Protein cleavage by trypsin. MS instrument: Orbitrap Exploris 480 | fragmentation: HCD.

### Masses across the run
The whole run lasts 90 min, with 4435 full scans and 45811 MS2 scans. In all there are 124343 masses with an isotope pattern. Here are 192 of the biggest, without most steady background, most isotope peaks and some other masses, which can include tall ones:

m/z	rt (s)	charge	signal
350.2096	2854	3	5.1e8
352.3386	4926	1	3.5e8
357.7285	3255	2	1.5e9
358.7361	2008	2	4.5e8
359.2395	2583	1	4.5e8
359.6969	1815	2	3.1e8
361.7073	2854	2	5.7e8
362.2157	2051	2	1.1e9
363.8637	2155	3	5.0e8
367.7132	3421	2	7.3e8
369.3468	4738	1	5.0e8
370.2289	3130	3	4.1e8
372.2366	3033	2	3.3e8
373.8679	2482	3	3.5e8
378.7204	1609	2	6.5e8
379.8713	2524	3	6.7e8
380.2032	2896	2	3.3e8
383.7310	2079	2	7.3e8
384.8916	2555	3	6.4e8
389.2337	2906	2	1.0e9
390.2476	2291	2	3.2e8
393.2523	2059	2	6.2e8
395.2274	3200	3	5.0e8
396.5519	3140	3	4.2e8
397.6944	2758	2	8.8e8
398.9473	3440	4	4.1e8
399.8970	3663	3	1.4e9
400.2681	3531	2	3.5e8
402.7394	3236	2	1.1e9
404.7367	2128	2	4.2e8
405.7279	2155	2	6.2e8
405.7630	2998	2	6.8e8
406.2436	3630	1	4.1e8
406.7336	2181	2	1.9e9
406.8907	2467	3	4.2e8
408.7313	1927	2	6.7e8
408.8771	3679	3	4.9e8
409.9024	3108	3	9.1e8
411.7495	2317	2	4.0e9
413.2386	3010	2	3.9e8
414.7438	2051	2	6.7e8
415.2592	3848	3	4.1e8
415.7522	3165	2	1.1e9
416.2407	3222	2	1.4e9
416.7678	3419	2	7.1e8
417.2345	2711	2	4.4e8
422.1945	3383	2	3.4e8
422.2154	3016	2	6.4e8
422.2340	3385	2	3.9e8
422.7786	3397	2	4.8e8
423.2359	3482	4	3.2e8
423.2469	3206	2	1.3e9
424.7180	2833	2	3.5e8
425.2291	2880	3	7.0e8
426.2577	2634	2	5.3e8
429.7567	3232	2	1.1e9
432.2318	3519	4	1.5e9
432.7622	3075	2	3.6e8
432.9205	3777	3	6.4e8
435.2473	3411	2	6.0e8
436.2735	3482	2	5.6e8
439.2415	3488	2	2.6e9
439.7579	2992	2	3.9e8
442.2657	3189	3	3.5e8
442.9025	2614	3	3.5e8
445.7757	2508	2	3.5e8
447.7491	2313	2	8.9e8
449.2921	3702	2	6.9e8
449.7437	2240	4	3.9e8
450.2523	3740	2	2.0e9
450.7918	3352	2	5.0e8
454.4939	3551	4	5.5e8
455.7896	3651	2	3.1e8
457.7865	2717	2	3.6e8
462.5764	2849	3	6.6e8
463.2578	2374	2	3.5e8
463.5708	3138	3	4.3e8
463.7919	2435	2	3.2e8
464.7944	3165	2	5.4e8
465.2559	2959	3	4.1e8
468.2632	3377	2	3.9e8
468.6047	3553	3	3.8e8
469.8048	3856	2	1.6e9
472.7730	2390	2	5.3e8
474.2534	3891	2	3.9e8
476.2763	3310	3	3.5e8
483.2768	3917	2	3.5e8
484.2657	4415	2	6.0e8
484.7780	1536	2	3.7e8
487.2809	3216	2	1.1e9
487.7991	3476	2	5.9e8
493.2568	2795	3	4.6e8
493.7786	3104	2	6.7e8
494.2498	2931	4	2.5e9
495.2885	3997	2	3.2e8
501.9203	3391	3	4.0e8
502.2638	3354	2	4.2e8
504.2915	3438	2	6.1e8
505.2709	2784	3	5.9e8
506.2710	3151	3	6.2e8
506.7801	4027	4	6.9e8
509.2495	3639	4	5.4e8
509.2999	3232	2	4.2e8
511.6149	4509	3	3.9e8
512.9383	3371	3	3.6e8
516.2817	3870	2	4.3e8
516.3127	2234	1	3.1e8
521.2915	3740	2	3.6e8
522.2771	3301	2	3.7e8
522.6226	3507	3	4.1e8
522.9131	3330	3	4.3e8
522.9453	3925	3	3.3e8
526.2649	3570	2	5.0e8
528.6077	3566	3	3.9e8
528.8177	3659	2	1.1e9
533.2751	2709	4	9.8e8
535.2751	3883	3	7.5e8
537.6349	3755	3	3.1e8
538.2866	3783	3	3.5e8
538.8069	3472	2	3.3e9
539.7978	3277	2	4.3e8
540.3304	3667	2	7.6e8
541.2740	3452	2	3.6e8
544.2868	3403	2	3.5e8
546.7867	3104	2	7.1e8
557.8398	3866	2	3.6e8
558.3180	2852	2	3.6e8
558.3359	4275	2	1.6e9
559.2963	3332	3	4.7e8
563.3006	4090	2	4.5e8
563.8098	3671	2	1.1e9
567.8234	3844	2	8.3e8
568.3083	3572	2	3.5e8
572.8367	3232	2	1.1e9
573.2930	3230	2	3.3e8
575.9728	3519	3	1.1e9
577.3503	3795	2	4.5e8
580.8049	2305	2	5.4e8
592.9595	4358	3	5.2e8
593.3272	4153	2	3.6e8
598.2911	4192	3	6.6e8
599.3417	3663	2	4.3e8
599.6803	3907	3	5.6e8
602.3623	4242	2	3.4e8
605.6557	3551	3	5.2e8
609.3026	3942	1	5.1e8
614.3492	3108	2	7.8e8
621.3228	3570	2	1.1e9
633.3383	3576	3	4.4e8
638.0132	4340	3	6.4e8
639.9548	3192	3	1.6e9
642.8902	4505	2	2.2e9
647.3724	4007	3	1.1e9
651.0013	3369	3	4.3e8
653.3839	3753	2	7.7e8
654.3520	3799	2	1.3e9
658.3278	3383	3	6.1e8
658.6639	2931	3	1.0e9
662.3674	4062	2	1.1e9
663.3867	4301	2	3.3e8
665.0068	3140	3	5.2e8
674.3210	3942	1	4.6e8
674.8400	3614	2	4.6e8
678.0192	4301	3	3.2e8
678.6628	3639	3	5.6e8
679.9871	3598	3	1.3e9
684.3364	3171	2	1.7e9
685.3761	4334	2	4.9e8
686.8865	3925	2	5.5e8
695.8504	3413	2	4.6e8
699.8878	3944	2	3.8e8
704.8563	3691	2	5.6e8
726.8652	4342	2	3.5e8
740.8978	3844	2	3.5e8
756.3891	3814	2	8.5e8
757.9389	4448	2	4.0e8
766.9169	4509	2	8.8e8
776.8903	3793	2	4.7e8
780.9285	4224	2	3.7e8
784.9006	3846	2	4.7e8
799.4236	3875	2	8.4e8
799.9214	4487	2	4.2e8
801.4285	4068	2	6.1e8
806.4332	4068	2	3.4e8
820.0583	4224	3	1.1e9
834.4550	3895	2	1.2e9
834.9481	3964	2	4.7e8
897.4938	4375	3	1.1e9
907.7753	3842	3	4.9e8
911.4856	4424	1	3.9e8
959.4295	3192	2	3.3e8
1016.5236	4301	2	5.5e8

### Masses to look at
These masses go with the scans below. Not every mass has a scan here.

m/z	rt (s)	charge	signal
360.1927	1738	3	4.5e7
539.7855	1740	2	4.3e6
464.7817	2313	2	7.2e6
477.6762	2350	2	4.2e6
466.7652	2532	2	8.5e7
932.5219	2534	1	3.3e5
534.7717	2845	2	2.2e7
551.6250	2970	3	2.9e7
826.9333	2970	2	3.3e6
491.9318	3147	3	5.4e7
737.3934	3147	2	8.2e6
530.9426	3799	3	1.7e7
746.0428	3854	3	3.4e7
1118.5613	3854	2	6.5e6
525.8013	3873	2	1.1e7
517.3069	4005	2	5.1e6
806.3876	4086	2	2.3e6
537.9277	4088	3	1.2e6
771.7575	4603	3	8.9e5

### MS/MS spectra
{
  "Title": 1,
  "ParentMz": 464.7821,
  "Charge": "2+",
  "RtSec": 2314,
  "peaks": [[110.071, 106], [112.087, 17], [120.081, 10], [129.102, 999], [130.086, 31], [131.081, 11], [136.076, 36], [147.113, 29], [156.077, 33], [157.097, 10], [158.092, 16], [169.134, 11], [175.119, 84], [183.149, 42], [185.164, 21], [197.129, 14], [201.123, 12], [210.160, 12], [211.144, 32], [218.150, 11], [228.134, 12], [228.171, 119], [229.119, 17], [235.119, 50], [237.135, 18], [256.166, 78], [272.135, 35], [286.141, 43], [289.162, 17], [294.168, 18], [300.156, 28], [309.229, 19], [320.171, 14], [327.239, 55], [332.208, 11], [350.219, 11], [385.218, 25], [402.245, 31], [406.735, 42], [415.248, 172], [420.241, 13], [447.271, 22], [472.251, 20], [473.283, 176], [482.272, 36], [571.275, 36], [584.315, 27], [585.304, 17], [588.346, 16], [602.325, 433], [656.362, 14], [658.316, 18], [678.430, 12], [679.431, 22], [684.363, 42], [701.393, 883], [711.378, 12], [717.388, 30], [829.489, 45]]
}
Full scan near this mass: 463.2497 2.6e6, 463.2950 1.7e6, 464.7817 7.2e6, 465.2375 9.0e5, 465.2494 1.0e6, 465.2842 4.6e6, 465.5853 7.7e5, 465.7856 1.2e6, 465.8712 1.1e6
Shortlist: {"VKVEALNR": 0.99}
Peaks accounted for: 175.119 = y1, 289.162 = y2, 402.245 = y3, 473.283 = y4, 602.325 = y5, 701.393 = y6, 829.489 = y7, 415.248 = y7²⁺, 228.171 = b2, 327.239 = b3, 158.092 = y1-NH3, 272.135 = y2-NH3, 385.218 = y3-NH3, 584.315 = y5-H2O, 585.304 = y5-NH3, 684.363 = y6-NH3, 406.735 = y7-NH3²⁺, 210.160 = b2-H2O, 211.144 = b2-NH3, 309.229 = b3-H2O, 201.123 = int(VE-CO), 228.134 = int(LN), 229.119 = int(VE), 300.156 = int(VEA), 112.087 = imm. R-NH3

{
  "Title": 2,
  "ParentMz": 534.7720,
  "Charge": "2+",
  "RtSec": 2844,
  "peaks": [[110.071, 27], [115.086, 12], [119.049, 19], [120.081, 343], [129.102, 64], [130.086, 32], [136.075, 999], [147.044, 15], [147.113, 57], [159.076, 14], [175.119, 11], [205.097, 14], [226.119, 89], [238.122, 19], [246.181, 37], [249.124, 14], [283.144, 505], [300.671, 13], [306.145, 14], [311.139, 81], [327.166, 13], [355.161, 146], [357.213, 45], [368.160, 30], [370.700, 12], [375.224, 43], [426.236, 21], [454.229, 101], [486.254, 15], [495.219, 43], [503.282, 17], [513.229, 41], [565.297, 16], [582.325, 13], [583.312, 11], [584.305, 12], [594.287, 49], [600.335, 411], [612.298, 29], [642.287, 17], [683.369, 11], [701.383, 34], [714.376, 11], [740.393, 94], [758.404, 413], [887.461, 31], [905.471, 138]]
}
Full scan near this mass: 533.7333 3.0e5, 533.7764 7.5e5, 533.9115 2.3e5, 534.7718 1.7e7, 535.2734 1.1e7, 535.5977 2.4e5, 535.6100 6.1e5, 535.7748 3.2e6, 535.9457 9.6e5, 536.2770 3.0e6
Shortlist: {"YFGTPQEVK": 0.99}
Peaks accounted for: 147.113 = y1, 246.181 = y2, 375.224 = y3, 503.282 = y4, 600.335 = y5, 300.671 = y5²⁺, 701.383 = y6, 758.404 = y7, 905.471 = y8, 311.139 = b2, 368.160 = b3, 129.102 = y1-H2O, 130.086 = y1-NH3, 357.213 = y3-H2O, 486.254 = y4-NH3, 582.325 = y5-H2O, 583.312 = y5-NH3, 683.369 = y6-H2O, 740.393 = y7-H2O, 370.700 = y7-H2O²⁺, 887.461 = y8-H2O, 283.144 = a2, 159.076 = int(GT), 205.097 = int(FG), 226.119 = int(PQ), 306.145 = int(FGT), 327.166 = int(TPQ), 355.161 = int(PQE), 454.229 = int(PQEV), 120.081 = imm. F, 136.075 = imm. Y

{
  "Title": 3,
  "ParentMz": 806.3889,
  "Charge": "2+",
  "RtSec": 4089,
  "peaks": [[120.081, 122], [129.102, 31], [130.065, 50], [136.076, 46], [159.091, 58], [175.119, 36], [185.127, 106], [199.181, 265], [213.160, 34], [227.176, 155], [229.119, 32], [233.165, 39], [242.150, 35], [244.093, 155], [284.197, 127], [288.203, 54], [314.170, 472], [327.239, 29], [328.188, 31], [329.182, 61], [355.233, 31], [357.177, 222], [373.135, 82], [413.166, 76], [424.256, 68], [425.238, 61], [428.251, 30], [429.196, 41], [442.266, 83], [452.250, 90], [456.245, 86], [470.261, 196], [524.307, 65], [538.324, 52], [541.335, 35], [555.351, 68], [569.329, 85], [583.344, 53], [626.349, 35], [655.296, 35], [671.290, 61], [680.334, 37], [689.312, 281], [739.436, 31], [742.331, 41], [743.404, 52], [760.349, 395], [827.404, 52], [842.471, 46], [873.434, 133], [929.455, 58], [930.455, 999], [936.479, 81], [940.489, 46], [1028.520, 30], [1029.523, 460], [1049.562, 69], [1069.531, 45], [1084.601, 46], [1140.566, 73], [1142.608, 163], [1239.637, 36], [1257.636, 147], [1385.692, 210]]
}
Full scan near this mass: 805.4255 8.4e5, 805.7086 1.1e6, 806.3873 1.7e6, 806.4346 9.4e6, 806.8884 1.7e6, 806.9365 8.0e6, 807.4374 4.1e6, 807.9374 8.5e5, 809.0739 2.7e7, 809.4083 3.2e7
Shortlist: {"NEEVAELFYNDLR": 0.90}
Peaks accounted for: 175.119 = y1, 288.203 = y2, 680.334 = y5, 827.404 = y6, 940.489 = y7, 1069.531 = y8, 1140.566 = y9, 1239.637 = y10, 244.093 = b2, 373.135 = b3, 120.081 = imm. F, 136.076 = imm. Y

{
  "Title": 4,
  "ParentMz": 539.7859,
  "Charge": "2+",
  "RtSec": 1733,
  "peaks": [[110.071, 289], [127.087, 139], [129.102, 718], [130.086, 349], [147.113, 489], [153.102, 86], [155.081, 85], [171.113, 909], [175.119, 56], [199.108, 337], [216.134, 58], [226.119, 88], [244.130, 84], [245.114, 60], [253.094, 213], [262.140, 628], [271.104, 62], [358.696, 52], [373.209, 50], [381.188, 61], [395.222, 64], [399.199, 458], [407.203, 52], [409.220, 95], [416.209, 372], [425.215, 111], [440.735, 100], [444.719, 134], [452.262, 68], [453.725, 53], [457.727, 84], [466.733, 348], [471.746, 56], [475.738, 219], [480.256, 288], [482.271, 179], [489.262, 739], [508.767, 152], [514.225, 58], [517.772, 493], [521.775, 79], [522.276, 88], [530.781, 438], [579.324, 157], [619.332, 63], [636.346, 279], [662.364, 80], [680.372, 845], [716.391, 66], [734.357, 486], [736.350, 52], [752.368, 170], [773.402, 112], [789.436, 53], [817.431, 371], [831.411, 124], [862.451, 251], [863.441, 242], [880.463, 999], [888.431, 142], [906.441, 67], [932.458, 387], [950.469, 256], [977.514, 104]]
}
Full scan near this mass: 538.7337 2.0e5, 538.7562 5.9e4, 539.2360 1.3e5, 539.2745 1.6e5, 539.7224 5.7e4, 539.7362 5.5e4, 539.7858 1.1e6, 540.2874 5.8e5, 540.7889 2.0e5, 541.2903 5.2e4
Shortlist: {"TPPRIDHDK": 0.99}
Peaks accounted for: 147.113 = y1, 262.140 = y2, 399.199 = y3, 514.225 = y4, 880.463 = y7, 440.735 = y7²⁺, 977.514 = y8, 489.262 = y8²⁺, 199.108 = b2, 452.262 = b4, 680.372 = b6, 817.431 = b7, 409.220 = b7²⁺, 932.458 = b8, 466.733 = b8²⁺, 129.102 = y1-H2O, 130.086 = y1-NH3, 244.130 = y2-H2O, 245.114 = y2-NH3, 381.188 = y3-H2O, 862.451 = y7-H2O, 863.441 = y7-NH3, 480.256 = y8-H2O²⁺, 662.364 = b6-H2O, 457.727 = b8-H2O²⁺, 171.113 = a2, 789.436 = a7, 530.781 = p-H2O²⁺, 253.094 = int(DH), 482.271 = int(PRID), 522.276 = int(RIDH), 579.324 = int(PPRID), 619.332 = int(PRIDH), 734.357 = int(PRIDHD), 110.071 = imm. H

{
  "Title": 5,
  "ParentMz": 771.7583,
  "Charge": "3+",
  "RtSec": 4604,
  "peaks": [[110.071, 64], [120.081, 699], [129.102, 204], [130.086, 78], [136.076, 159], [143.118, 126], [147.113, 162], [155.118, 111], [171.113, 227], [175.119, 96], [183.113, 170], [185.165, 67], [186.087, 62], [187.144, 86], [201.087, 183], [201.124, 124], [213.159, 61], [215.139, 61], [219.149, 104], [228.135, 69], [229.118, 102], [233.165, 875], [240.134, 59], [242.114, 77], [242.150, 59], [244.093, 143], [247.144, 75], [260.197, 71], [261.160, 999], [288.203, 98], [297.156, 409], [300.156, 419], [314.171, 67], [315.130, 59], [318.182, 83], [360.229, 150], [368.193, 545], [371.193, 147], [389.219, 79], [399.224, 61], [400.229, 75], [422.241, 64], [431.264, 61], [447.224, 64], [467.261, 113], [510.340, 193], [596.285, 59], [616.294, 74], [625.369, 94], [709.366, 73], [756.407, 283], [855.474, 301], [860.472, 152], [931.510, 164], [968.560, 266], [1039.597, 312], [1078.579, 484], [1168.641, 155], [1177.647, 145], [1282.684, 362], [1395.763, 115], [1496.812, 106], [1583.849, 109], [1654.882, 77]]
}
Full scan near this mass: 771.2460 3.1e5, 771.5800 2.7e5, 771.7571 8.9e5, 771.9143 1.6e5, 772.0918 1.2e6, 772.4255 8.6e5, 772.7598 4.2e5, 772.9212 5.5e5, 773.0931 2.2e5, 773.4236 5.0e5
Shortlist: {"IFVAEVASTLNEALVMDHLLK": 0.99}
Peaks accounted for: 147.113 = y1, 260.197 = y2, 187.144 = y3²⁺, 510.340 = y4, 625.369 = y5, 756.407 = y6, 855.474 = y7, 968.560 = y8, 1039.597 = y9, 1168.641 = y10, 1282.684 = y11, 1395.763 = y12, 1496.812 = y13, 1583.849 = y14, 1654.882 = y15, 261.160 = b2, 360.229 = b3, 431.264 = b4, 129.102 = y1-H2O, 130.086 = y1-NH3, 233.165 = a2, 143.118 = int(VA-CO), 171.113 = int(VA), 185.165 = int(LV-CO), 201.087 = int(AE), 201.124 = int(EV-CO), 213.159 = int(LV), 215.139 = int(TL), 219.149 = int(FV-CO), 228.135 = int(LN), 229.118 = int(EV), 244.093 = int(NE), 247.144 = int(FV), 300.156 = int(VAE), 314.171 = int(EAL), 315.130 = int(NEA), 318.182 = int(FVA), 371.193 = int(AEVA), 399.224 = int(VAEV), 447.224 = int(FVAE), 110.071 = imm. H, 120.081 = imm. F

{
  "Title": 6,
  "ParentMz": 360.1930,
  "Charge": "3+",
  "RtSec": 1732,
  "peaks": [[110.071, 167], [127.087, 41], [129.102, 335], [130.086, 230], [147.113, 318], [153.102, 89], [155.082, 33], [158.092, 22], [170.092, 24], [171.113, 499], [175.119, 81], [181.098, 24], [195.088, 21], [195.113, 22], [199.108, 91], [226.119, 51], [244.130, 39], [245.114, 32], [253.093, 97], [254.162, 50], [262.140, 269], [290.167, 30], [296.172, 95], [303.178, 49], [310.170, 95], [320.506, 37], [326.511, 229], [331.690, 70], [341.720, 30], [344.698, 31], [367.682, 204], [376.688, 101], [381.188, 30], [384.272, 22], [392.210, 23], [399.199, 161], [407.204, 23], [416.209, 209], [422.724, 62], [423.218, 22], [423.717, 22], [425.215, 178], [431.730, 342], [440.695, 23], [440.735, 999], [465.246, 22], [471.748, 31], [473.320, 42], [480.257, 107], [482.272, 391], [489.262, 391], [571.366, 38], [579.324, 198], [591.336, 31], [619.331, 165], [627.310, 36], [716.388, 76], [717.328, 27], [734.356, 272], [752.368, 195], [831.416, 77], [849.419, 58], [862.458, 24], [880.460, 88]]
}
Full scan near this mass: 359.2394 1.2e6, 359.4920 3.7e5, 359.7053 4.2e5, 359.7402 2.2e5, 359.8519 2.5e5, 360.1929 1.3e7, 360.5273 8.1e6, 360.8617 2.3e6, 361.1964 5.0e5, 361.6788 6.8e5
The same neutral mass as scan 4, in a different charge state and at about the same time. The peaks in common include that scan's b2, y1, y2, y3, y7, y7²⁺ and y8²⁺.
Shortlist: {"TPPRIDHDK": 0.99}
Peaks accounted for: 147.113 = y1, 262.140 = y2, 399.199 = y3, 627.310 = y5, 392.210 = y6²⁺, 880.460 = y7, 440.735 = y7²⁺, 489.262 = y8²⁺, 326.511 = y8³⁺, 199.108 = b2, 129.102 = y1-H2O, 130.086 = y1-NH3, 244.130 = y2-H2O, 245.114 = y2-NH3, 381.188 = y3-H2O, 862.458 = y7-H2O, 431.730 = y7-H2O²⁺, 480.257 = y8-H2O²⁺, 181.098 = b2-H2O, 171.113 = a2, 195.113 = int(PP), 253.093 = int(DH), 254.162 = int(PR), 482.272 = int(PRID), 579.324 = int(PPRID), 619.331 = int(PRIDH), 716.388 = int(PPRIDH), 734.356 = int(PRIDHD), 110.071 = imm. H

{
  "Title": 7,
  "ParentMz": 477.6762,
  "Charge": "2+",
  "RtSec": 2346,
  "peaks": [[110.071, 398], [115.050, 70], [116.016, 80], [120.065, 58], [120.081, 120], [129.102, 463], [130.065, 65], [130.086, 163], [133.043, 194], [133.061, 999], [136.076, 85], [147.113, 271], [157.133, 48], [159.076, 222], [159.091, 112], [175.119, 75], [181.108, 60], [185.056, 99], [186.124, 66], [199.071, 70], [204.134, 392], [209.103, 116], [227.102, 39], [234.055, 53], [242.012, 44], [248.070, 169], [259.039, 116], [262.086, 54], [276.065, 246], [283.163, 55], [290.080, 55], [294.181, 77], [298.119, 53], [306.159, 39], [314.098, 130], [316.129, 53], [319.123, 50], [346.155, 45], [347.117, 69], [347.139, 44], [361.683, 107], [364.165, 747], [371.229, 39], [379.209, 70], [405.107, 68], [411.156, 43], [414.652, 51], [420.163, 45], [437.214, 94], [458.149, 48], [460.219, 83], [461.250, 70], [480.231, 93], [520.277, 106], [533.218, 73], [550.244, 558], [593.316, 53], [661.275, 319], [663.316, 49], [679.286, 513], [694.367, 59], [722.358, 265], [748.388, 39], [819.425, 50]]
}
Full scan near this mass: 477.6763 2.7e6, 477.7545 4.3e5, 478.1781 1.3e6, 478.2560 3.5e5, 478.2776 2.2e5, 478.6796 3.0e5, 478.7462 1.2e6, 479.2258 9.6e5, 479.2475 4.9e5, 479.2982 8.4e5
Shortlist: {"DC[+57.0215]EWC[+57.0215]GK": 0.99}
Peaks accounted for: 147.113 = y1, 204.134 = y2, 364.165 = y3, 550.244 = y4, 679.286 = y5, 420.163 = y6²⁺, 276.065 = b2, 405.107 = b3, 129.102 = y1-H2O, 130.086 = y1-NH3, 186.124 = y2-H2O, 346.155 = y3-H2O, 347.139 = y3-NH3, 533.218 = y4-NH3, 661.275 = y5-H2O, 411.156 = y6-H2O²⁺, 248.070 = a2, 262.086 = int(C[+57.0215]E-CO), 290.080 = int(C[+57.0215]E), 298.119 = int(EW-H2O), 316.129 = int(EW), 319.123 = int(WC[+57.0215]-CO), 347.117 = int(WC[+57.0215]), 133.043 = imm. C(cam), 159.091 = imm. W

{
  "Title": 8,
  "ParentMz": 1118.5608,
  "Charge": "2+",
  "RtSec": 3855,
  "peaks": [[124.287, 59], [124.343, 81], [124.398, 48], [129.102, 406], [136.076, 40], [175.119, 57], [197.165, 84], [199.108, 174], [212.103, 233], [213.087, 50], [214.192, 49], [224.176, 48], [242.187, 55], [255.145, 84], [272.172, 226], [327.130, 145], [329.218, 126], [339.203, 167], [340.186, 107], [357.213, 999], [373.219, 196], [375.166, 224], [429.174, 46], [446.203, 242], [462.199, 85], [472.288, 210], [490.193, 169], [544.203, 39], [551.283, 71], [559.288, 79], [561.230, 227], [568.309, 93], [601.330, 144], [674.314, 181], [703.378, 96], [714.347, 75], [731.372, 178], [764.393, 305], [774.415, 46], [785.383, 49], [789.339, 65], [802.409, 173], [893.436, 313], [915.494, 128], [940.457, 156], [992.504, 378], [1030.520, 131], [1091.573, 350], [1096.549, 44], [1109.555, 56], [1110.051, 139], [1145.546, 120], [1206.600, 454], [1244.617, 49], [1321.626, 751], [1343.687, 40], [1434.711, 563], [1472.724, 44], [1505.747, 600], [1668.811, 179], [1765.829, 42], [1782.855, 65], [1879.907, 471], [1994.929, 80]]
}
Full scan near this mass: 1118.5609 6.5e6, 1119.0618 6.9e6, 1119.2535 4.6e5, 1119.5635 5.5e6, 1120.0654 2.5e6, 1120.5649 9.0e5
Shortlist: {"KIDPNYAIDDVVEYEVTPR": 0.99}
Peaks accounted for: 175.119 = y1, 272.172 = y2, 373.219 = y3, 472.288 = y4, 601.330 = y5, 764.393 = y6, 893.436 = y7, 992.504 = y8, 1091.573 = y9, 1206.600 = y10, 1321.626 = y11, 1434.711 = y12, 1505.747 = y13, 1668.811 = y14, 1782.855 = y15, 1879.907 = y16, 940.457 = y16²⁺, 1994.929 = y17, 242.187 = b2, 357.213 = b3, 568.309 = b5, 731.372 = b6, 802.409 = b7, 915.494 = b8, 1030.520 = b9, 1145.546 = b10, 1244.617 = b11, 1343.687 = b12, 1472.724 = b13, 255.145 = y2-NH3, 1765.829 = y15-NH3, 224.176 = b2-H2O, 339.203 = b3-H2O, 340.186 = b3-NH3, 551.283 = b5-NH3, 714.347 = b6-NH3, 785.383 = b7-NH3, 214.192 = a2, 329.218 = a3, 703.378 = a6, 774.415 = a7, 1109.555 = p-H2O²⁺, 1110.051 = p-NH3²⁺, 199.108 = int(TP), 212.103 = int(PN), 213.087 = int(DP), 327.130 = int(DPN), 375.166 = int(PNY), 446.203 = int(PNYA), 490.193 = int(DPNY), 559.288 = int(PNYAI), 674.314 = int(PNYAID), 136.076 = imm. Y

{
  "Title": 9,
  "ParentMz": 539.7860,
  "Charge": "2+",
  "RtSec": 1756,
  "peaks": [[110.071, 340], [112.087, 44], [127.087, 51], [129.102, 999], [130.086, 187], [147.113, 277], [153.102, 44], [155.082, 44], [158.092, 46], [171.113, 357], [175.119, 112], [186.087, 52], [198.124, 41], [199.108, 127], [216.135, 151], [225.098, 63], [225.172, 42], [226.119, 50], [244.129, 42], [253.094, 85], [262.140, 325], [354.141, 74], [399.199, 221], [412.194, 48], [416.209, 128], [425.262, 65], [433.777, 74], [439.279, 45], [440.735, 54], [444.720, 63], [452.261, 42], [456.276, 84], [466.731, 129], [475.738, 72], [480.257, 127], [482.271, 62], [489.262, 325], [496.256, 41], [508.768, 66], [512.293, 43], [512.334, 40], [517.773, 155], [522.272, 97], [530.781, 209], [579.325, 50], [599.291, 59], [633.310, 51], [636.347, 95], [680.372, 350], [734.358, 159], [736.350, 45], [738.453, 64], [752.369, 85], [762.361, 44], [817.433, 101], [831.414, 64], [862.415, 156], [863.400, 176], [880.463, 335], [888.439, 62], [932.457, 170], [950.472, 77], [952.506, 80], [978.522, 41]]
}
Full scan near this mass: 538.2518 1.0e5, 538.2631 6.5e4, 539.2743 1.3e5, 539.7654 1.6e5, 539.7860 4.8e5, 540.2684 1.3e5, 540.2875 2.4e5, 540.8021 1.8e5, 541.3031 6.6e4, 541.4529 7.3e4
The same precursor as scan 4 and at about the same time. The peaks in common include scan 4's b8, b8²⁺, y1, y2, y3, y7, y7²⁺ and y8²⁺.
Shortlist: {"TPPRIDHDK": 0.98}
Peaks accounted for: 147.113 = y1, 262.140 = y2, 399.199 = y3, 880.463 = y7, 440.735 = y7²⁺, 489.262 = y8²⁺, 199.108 = b2, 452.261 = b4, 680.372 = b6, 817.433 = b7, 932.457 = b8, 466.731 = b8²⁺, 129.102 = y1-H2O, 130.086 = y1-NH3, 244.129 = y2-H2O, 480.257 = y8-H2O²⁺, 171.113 = a2, 530.781 = p-H2O²⁺, 225.098 = int(DH-CO), 253.094 = int(DH), 482.271 = int(PRID), 579.325 = int(PPRID), 734.358 = int(PRIDHD), 110.071 = imm. H, 112.087 = imm. R-NH3

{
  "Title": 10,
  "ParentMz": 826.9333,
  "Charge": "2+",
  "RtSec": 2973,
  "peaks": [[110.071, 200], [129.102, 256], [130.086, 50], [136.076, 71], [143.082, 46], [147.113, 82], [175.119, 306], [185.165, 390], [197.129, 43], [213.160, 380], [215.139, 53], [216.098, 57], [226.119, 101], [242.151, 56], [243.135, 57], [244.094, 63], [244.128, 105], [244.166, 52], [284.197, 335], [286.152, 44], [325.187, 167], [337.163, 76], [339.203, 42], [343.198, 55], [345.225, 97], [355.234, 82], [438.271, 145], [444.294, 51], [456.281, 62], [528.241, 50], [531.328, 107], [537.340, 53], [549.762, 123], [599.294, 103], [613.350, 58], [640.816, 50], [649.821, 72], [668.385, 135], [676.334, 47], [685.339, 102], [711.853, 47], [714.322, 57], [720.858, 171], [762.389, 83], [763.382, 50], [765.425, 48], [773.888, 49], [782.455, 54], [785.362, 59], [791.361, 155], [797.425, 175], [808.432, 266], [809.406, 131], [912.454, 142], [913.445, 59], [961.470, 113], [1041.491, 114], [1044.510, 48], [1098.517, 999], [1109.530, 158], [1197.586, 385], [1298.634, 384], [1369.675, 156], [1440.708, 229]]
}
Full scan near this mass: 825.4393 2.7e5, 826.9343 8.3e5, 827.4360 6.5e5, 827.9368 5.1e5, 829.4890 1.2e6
Shortlist: {"IVAATVGEDEHSVGIR": 0.99}
Peaks accounted for: 175.119 = y1, 345.225 = y3, 444.294 = y4, 531.328 = y5, 668.385 = y6, 797.425 = y7, 912.454 = y8, 1041.491 = y9, 1098.517 = y10, 549.762 = y10²⁺, 1197.586 = y11, 599.294 = y11²⁺, 1298.634 = y12, 649.821 = y12²⁺, 1369.675 = y13, 685.339 = y13²⁺, 1440.708 = y14, 720.858 = y14²⁺, 213.160 = b2, 284.197 = b3, 355.234 = b4, 456.281 = b5, 640.816 = y12-H2O²⁺, 676.334 = y13-H2O²⁺, 711.853 = y14-H2O²⁺, 438.271 = b5-H2O, 537.340 = b6-H2O, 185.165 = a2, 143.082 = int(AA), 226.119 = int(AAT-H2O), 242.151 = int(VAA), 244.128 = int(AAT), 343.198 = int(VAAT), 110.071 = imm. H

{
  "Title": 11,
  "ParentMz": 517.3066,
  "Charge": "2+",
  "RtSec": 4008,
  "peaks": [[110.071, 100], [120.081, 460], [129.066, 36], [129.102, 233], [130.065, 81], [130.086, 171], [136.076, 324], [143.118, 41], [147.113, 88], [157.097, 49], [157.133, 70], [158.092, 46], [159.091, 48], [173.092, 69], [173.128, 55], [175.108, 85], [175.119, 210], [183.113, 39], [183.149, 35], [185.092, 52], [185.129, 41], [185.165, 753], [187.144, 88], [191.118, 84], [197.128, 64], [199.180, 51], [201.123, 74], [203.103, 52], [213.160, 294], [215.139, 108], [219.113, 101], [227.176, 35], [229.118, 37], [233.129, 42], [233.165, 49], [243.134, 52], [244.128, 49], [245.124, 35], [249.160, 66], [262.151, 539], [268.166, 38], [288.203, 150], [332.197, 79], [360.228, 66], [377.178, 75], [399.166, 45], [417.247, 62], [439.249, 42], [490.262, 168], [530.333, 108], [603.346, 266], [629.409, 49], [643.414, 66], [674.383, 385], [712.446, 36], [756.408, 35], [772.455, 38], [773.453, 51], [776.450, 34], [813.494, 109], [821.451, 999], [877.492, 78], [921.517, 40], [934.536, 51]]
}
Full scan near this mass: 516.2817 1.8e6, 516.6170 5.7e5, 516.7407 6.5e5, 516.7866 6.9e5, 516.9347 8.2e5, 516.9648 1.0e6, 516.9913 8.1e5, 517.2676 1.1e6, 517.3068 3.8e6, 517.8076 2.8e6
Shortlist: {"VIFAILDSR": 0.99}
Peaks accounted for: 175.119 = y1, 262.151 = y2, 377.178 = y3, 490.262 = y4, 603.346 = y5, 674.383 = y6, 821.451 = y7, 934.536 = y8, 213.160 = b2, 360.228 = b3, 772.455 = b7, 158.092 = y1-NH3, 245.124 = y2-NH3, 185.165 = a2, 157.133 = int(AI-CO), 185.129 = int(AI), 191.118 = int(FA-CO), 199.180 = int(IL-CO), 201.123 = int(LD-CO), 219.113 = int(FA), 227.176 = int(IL), 229.118 = int(LD), 332.197 = int(IFA), 120.081 = imm. F

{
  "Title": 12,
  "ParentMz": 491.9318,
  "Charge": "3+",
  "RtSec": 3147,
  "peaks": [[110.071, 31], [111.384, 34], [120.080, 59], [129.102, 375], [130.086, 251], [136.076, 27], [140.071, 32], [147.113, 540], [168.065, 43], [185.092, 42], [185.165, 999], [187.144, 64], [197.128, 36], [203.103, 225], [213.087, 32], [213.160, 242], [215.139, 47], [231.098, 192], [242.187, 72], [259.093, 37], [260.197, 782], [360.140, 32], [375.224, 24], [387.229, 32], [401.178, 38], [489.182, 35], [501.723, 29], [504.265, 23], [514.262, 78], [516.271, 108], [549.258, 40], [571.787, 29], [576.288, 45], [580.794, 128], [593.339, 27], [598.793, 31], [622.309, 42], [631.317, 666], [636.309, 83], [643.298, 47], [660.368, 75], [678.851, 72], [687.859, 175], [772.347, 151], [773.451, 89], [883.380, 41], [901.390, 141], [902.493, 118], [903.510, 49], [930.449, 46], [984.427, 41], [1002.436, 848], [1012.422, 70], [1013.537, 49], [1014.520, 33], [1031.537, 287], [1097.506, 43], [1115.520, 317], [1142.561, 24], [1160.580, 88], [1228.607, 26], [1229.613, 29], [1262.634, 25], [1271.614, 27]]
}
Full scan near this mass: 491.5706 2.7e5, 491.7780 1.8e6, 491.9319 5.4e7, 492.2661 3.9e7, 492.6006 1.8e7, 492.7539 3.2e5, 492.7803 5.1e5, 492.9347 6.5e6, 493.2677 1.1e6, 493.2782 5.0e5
Shortlist: {"VLTEEEIREDIK": 0.99}
Peaks accounted for: 147.113 = y1, 260.197 = y2, 375.224 = y3, 504.265 = y4, 660.368 = y5, 773.451 = y6, 387.229 = y6²⁺, 902.493 = y7, 1031.537 = y8, 516.271 = y8²⁺, 1160.580 = y9, 580.794 = y9²⁺, 631.317 = y10²⁺, 687.859 = y11²⁺, 213.160 = b2, 129.102 = y1-H2O, 130.086 = y1-NH3, 242.187 = y2-H2O, 1142.561 = y9-H2O, 571.787 = y9-H2O²⁺, 622.309 = y10-H2O²⁺, 678.851 = y11-H2O²⁺, 598.793 = b10-H2O²⁺, 185.165 = a2, 187.144 = int(LT-CO), 197.128 = int(LT-H2O), 203.103 = int(TE-CO), 213.087 = int(TE-H2O), 215.139 = int(LT), 231.098 = int(TE), 259.093 = int(EE), 360.140 = int(TEE), 401.178 = int(RED), 489.182 = int(TEEE), 514.262 = int(IRED)

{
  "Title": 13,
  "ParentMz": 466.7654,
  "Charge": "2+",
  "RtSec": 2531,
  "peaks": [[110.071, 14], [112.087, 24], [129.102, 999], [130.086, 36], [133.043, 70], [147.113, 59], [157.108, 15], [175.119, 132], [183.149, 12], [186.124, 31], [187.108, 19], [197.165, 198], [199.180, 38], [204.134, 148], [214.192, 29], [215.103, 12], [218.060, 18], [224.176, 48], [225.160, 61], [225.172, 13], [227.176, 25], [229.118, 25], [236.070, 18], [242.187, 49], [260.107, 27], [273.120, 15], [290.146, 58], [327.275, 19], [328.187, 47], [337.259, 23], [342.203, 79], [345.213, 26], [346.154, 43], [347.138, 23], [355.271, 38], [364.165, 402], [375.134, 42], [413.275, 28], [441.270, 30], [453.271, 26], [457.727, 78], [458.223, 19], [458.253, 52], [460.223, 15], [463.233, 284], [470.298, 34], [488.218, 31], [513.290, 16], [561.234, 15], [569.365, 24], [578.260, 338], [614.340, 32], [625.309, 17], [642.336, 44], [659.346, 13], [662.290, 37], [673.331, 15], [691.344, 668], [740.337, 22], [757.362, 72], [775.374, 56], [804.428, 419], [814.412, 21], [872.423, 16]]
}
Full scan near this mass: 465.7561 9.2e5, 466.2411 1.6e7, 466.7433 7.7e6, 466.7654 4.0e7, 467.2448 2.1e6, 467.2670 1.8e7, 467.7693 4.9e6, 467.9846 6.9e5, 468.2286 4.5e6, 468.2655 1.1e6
Shortlist: {"KLIDVC[+57.0215]GK": 0.99}
Peaks accounted for: 147.113 = y1, 204.134 = y2, 364.165 = y3, 463.233 = y4, 578.260 = y5, 691.344 = y6, 804.428 = y7, 242.187 = b2, 355.271 = b3, 470.298 = b4, 569.365 = b5, 129.102 = y1-H2O, 130.086 = y1-NH3, 186.124 = y2-H2O, 187.108 = y2-NH3, 346.154 = y3-H2O, 347.138 = y3-NH3, 561.234 = y5-NH3, 673.331 = y6-H2O, 224.176 = b2-H2O, 225.160 = b2-NH3, 337.259 = b3-H2O, 453.271 = b4-NH3, 214.192 = a2, 327.275 = a3, 458.253 = p-NH3²⁺, 199.180 = int(LI-CO), 215.103 = int(DV), 218.060 = int(C[+57.0215]G), 227.176 = int(LI), 229.118 = int(ID), 260.107 = int(VC[+57.0215]), 328.187 = int(IDV), 342.203 = int(LID), 375.134 = int(DVC[+57.0215]), 441.270 = int(LIDV), 488.218 = int(IDVC[+57.0215]), 133.043 = imm. C(cam)
Probable second peptide in the scan: RLGWEDR, 2+, precursor 466.24. Ions: 175.119 = y1, 290.146 = y2, 513.290 = b4, 642.336 = b5, 662.290 = y5, 757.362 = b6, 775.374 = y6

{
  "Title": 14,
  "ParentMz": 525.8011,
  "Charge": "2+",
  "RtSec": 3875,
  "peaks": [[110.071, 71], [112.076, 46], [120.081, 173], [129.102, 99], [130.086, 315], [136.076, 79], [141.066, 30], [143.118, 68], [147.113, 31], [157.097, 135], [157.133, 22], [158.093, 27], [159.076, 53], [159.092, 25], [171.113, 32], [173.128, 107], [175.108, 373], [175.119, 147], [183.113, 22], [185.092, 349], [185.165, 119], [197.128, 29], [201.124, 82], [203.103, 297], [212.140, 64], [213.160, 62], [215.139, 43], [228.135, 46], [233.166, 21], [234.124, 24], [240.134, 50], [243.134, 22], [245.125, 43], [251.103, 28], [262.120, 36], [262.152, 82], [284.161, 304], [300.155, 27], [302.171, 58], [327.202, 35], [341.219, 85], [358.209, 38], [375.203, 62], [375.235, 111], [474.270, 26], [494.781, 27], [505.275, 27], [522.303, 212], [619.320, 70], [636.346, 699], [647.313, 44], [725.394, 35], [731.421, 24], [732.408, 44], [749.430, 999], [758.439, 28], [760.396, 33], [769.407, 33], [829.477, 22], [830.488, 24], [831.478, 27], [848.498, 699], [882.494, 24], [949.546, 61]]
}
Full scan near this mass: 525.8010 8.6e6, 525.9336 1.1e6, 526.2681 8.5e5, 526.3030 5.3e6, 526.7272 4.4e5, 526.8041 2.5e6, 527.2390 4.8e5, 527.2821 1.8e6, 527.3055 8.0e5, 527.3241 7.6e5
Shortlist: {"TTVLNFLSR": 0.99}
Peaks accounted for: 175.119 = y1, 262.152 = y2, 375.235 = y3, 522.303 = y4, 636.346 = y5, 749.430 = y6, 848.498 = y7, 949.546 = y8, 203.103 = b2, 302.171 = b3, 158.093 = y1-NH3, 245.125 = y2-NH3, 358.209 = y3-NH3, 505.275 = y4-NH3, 619.320 = y5-NH3, 731.421 = y6-H2O, 732.408 = y6-NH3, 830.488 = y7-H2O, 831.478 = y7-NH3, 185.092 = b2-H2O, 284.161 = b3-H2O, 175.108 = a2, 173.128 = int(TV-CO), 183.113 = int(TV-H2O), 185.165 = int(VL-CO), 201.124 = int(TV), 213.160 = int(VL), 228.135 = int(LN), 234.124 = int(NF-CO), 262.120 = int(NF), 327.202 = int(VLN), 375.203 = int(LNF), 474.270 = int(VLNF), 120.081 = imm. F

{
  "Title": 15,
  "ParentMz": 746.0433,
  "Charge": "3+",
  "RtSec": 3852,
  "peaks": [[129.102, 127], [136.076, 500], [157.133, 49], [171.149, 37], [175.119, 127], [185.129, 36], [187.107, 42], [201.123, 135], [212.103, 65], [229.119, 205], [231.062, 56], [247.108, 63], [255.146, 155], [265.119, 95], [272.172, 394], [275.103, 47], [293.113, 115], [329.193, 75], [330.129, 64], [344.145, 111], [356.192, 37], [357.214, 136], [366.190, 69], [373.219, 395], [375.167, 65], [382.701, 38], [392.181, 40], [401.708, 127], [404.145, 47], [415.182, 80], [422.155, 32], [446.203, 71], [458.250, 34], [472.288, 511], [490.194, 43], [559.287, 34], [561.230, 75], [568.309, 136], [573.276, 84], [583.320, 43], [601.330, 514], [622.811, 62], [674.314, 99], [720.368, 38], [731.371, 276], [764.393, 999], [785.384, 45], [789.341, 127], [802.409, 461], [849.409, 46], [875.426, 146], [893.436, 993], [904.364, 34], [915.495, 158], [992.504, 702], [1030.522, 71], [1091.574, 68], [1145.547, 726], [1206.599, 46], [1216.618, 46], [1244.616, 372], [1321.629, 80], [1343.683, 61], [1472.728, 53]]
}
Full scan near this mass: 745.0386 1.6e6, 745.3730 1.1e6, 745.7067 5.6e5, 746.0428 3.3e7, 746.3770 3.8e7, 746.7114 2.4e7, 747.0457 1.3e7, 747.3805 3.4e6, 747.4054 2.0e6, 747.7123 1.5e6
Same neutral mass as scan 8, in a different charge state and at about the same time. Recurring here: that scan's y4, y5, y6, y7, y8, y9, y10 and y11.
Shortlist: {"KIDPNYAIDDVVEYEVTPR": 0.99}
Peaks accounted for: 175.119 = y1, 272.172 = y2, 373.219 = y3, 472.288 = y4, 601.330 = y5, 764.393 = y6, 382.701 = y6²⁺, 893.436 = y7, 992.504 = y8, 1091.574 = y9, 1206.599 = y10, 1321.629 = y11, 357.214 = b3, 568.309 = b5, 731.371 = b6, 366.190 = b6²⁺, 802.409 = b7, 401.708 = b7²⁺, 915.495 = b8, 458.250 = b8²⁺, 1030.522 = b9, 1145.547 = b10, 573.276 = b10²⁺, 1244.616 = b11, 622.811 = b11²⁺, 1343.683 = b12, 1472.728 = b13, 255.146 = y2-NH3, 356.192 = y3-NH3, 583.320 = y5-H2O, 875.426 = y7-H2O, 785.384 = b7-NH3, 1216.618 = a11, 157.133 = int(AI-CO), 185.129 = int(AI), 201.123 = int(VT), 212.103 = int(PN), 229.119 = int(ID), 231.062 = int(DD), 265.119 = int(EY-CO), 275.103 = int(EY-H2O), 293.113 = int(EY), 330.129 = int(DDV), 344.145 = int(IDD), 375.167 = int(PNY), 392.181 = int(VEY), 404.145 = int(EYE-H2O), 415.182 = int(AIDD), 422.155 = int(EYE), 446.203 = int(PNYA), 490.194 = int(DPNY), 559.287 = int(PNYAI), 674.314 = int(PNYAID), 136.076 = imm. Y

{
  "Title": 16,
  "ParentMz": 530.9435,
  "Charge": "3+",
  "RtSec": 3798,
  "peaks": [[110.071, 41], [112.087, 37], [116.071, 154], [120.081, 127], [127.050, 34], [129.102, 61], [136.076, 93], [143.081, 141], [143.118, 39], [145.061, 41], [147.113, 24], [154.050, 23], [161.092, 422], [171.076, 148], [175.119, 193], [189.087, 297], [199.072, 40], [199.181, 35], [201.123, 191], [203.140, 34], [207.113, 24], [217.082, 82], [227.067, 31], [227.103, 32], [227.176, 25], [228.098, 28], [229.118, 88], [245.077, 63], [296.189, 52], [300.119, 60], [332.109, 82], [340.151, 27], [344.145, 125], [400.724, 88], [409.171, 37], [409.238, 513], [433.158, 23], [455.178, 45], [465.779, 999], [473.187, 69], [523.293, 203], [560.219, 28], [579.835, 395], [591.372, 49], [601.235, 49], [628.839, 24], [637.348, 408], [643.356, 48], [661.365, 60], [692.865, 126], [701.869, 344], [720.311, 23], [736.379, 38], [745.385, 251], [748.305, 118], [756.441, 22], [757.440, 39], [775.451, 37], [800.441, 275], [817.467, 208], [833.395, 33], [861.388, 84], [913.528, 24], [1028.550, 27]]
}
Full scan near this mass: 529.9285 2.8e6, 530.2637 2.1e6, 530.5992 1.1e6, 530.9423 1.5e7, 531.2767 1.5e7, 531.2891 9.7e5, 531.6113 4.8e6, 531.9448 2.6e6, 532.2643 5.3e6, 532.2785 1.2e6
Shortlist: {"TSEDLDIPEFLRR": 0.99}
Peaks accounted for: 175.119 = y1, 591.372 = y4, 296.189 = y4²⁺, 817.467 = y6, 409.238 = y6²⁺, 465.779 = y7²⁺, 523.293 = y8²⁺, 579.835 = y9²⁺, 637.348 = y10²⁺, 701.869 = y11²⁺, 745.385 = y12²⁺, 189.087 = b2, 433.158 = b4, 800.441 = y6-NH3, 400.724 = y6-NH3²⁺, 913.528 = y7-NH3, 1028.550 = y8-NH3, 628.839 = y10-NH3²⁺, 692.865 = y11-H2O²⁺, 736.379 = y12-H2O²⁺, 171.076 = b2-H2O, 300.119 = b3-H2O, 161.092 = a2, 199.072 = int(SE-H2O), 201.123 = int(DL-CO), 217.082 = int(SE), 227.067 = int(ED-H2O), 227.103 = int(PE), 229.118 = int(DL), 245.077 = int(ED), 332.109 = int(SED), 344.145 = int(DLD), 473.187 = int(EDLD), 643.356 = int(PEFLR), 112.087 = imm. R-NH3, 120.081 = imm. F

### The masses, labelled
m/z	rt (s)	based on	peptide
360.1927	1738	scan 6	TPPRIDHDK
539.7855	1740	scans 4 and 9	TPPRIDHDK
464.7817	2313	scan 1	VKVEALNR
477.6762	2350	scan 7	DC[+57.0215]EWC[+57.0215]GK
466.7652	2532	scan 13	KLIDVC[+57.0215]GK
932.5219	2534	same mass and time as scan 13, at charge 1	KLIDVC[+57.0215]GK
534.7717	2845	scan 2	YFGTPQEVK
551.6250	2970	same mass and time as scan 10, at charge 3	IVAATVGEDEHSVGIR
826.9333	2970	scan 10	IVAATVGEDEHSVGIR
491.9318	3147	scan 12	VLTEEEIREDIK
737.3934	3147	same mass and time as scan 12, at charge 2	VLTEEEIREDIK
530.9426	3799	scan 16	TSEDLDIPEFLRR
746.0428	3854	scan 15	KIDPNYAIDDVVEYEVTPR
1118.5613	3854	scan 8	KIDPNYAIDDVVEYEVTPR
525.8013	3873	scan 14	TTVLNFLSR
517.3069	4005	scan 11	VIFAILDSR
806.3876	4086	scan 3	NEEVAELFYNDLR
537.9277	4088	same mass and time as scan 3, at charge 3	NEEVAELFYNDLR
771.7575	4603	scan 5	IFVAEVASTLNEALVMDHLLK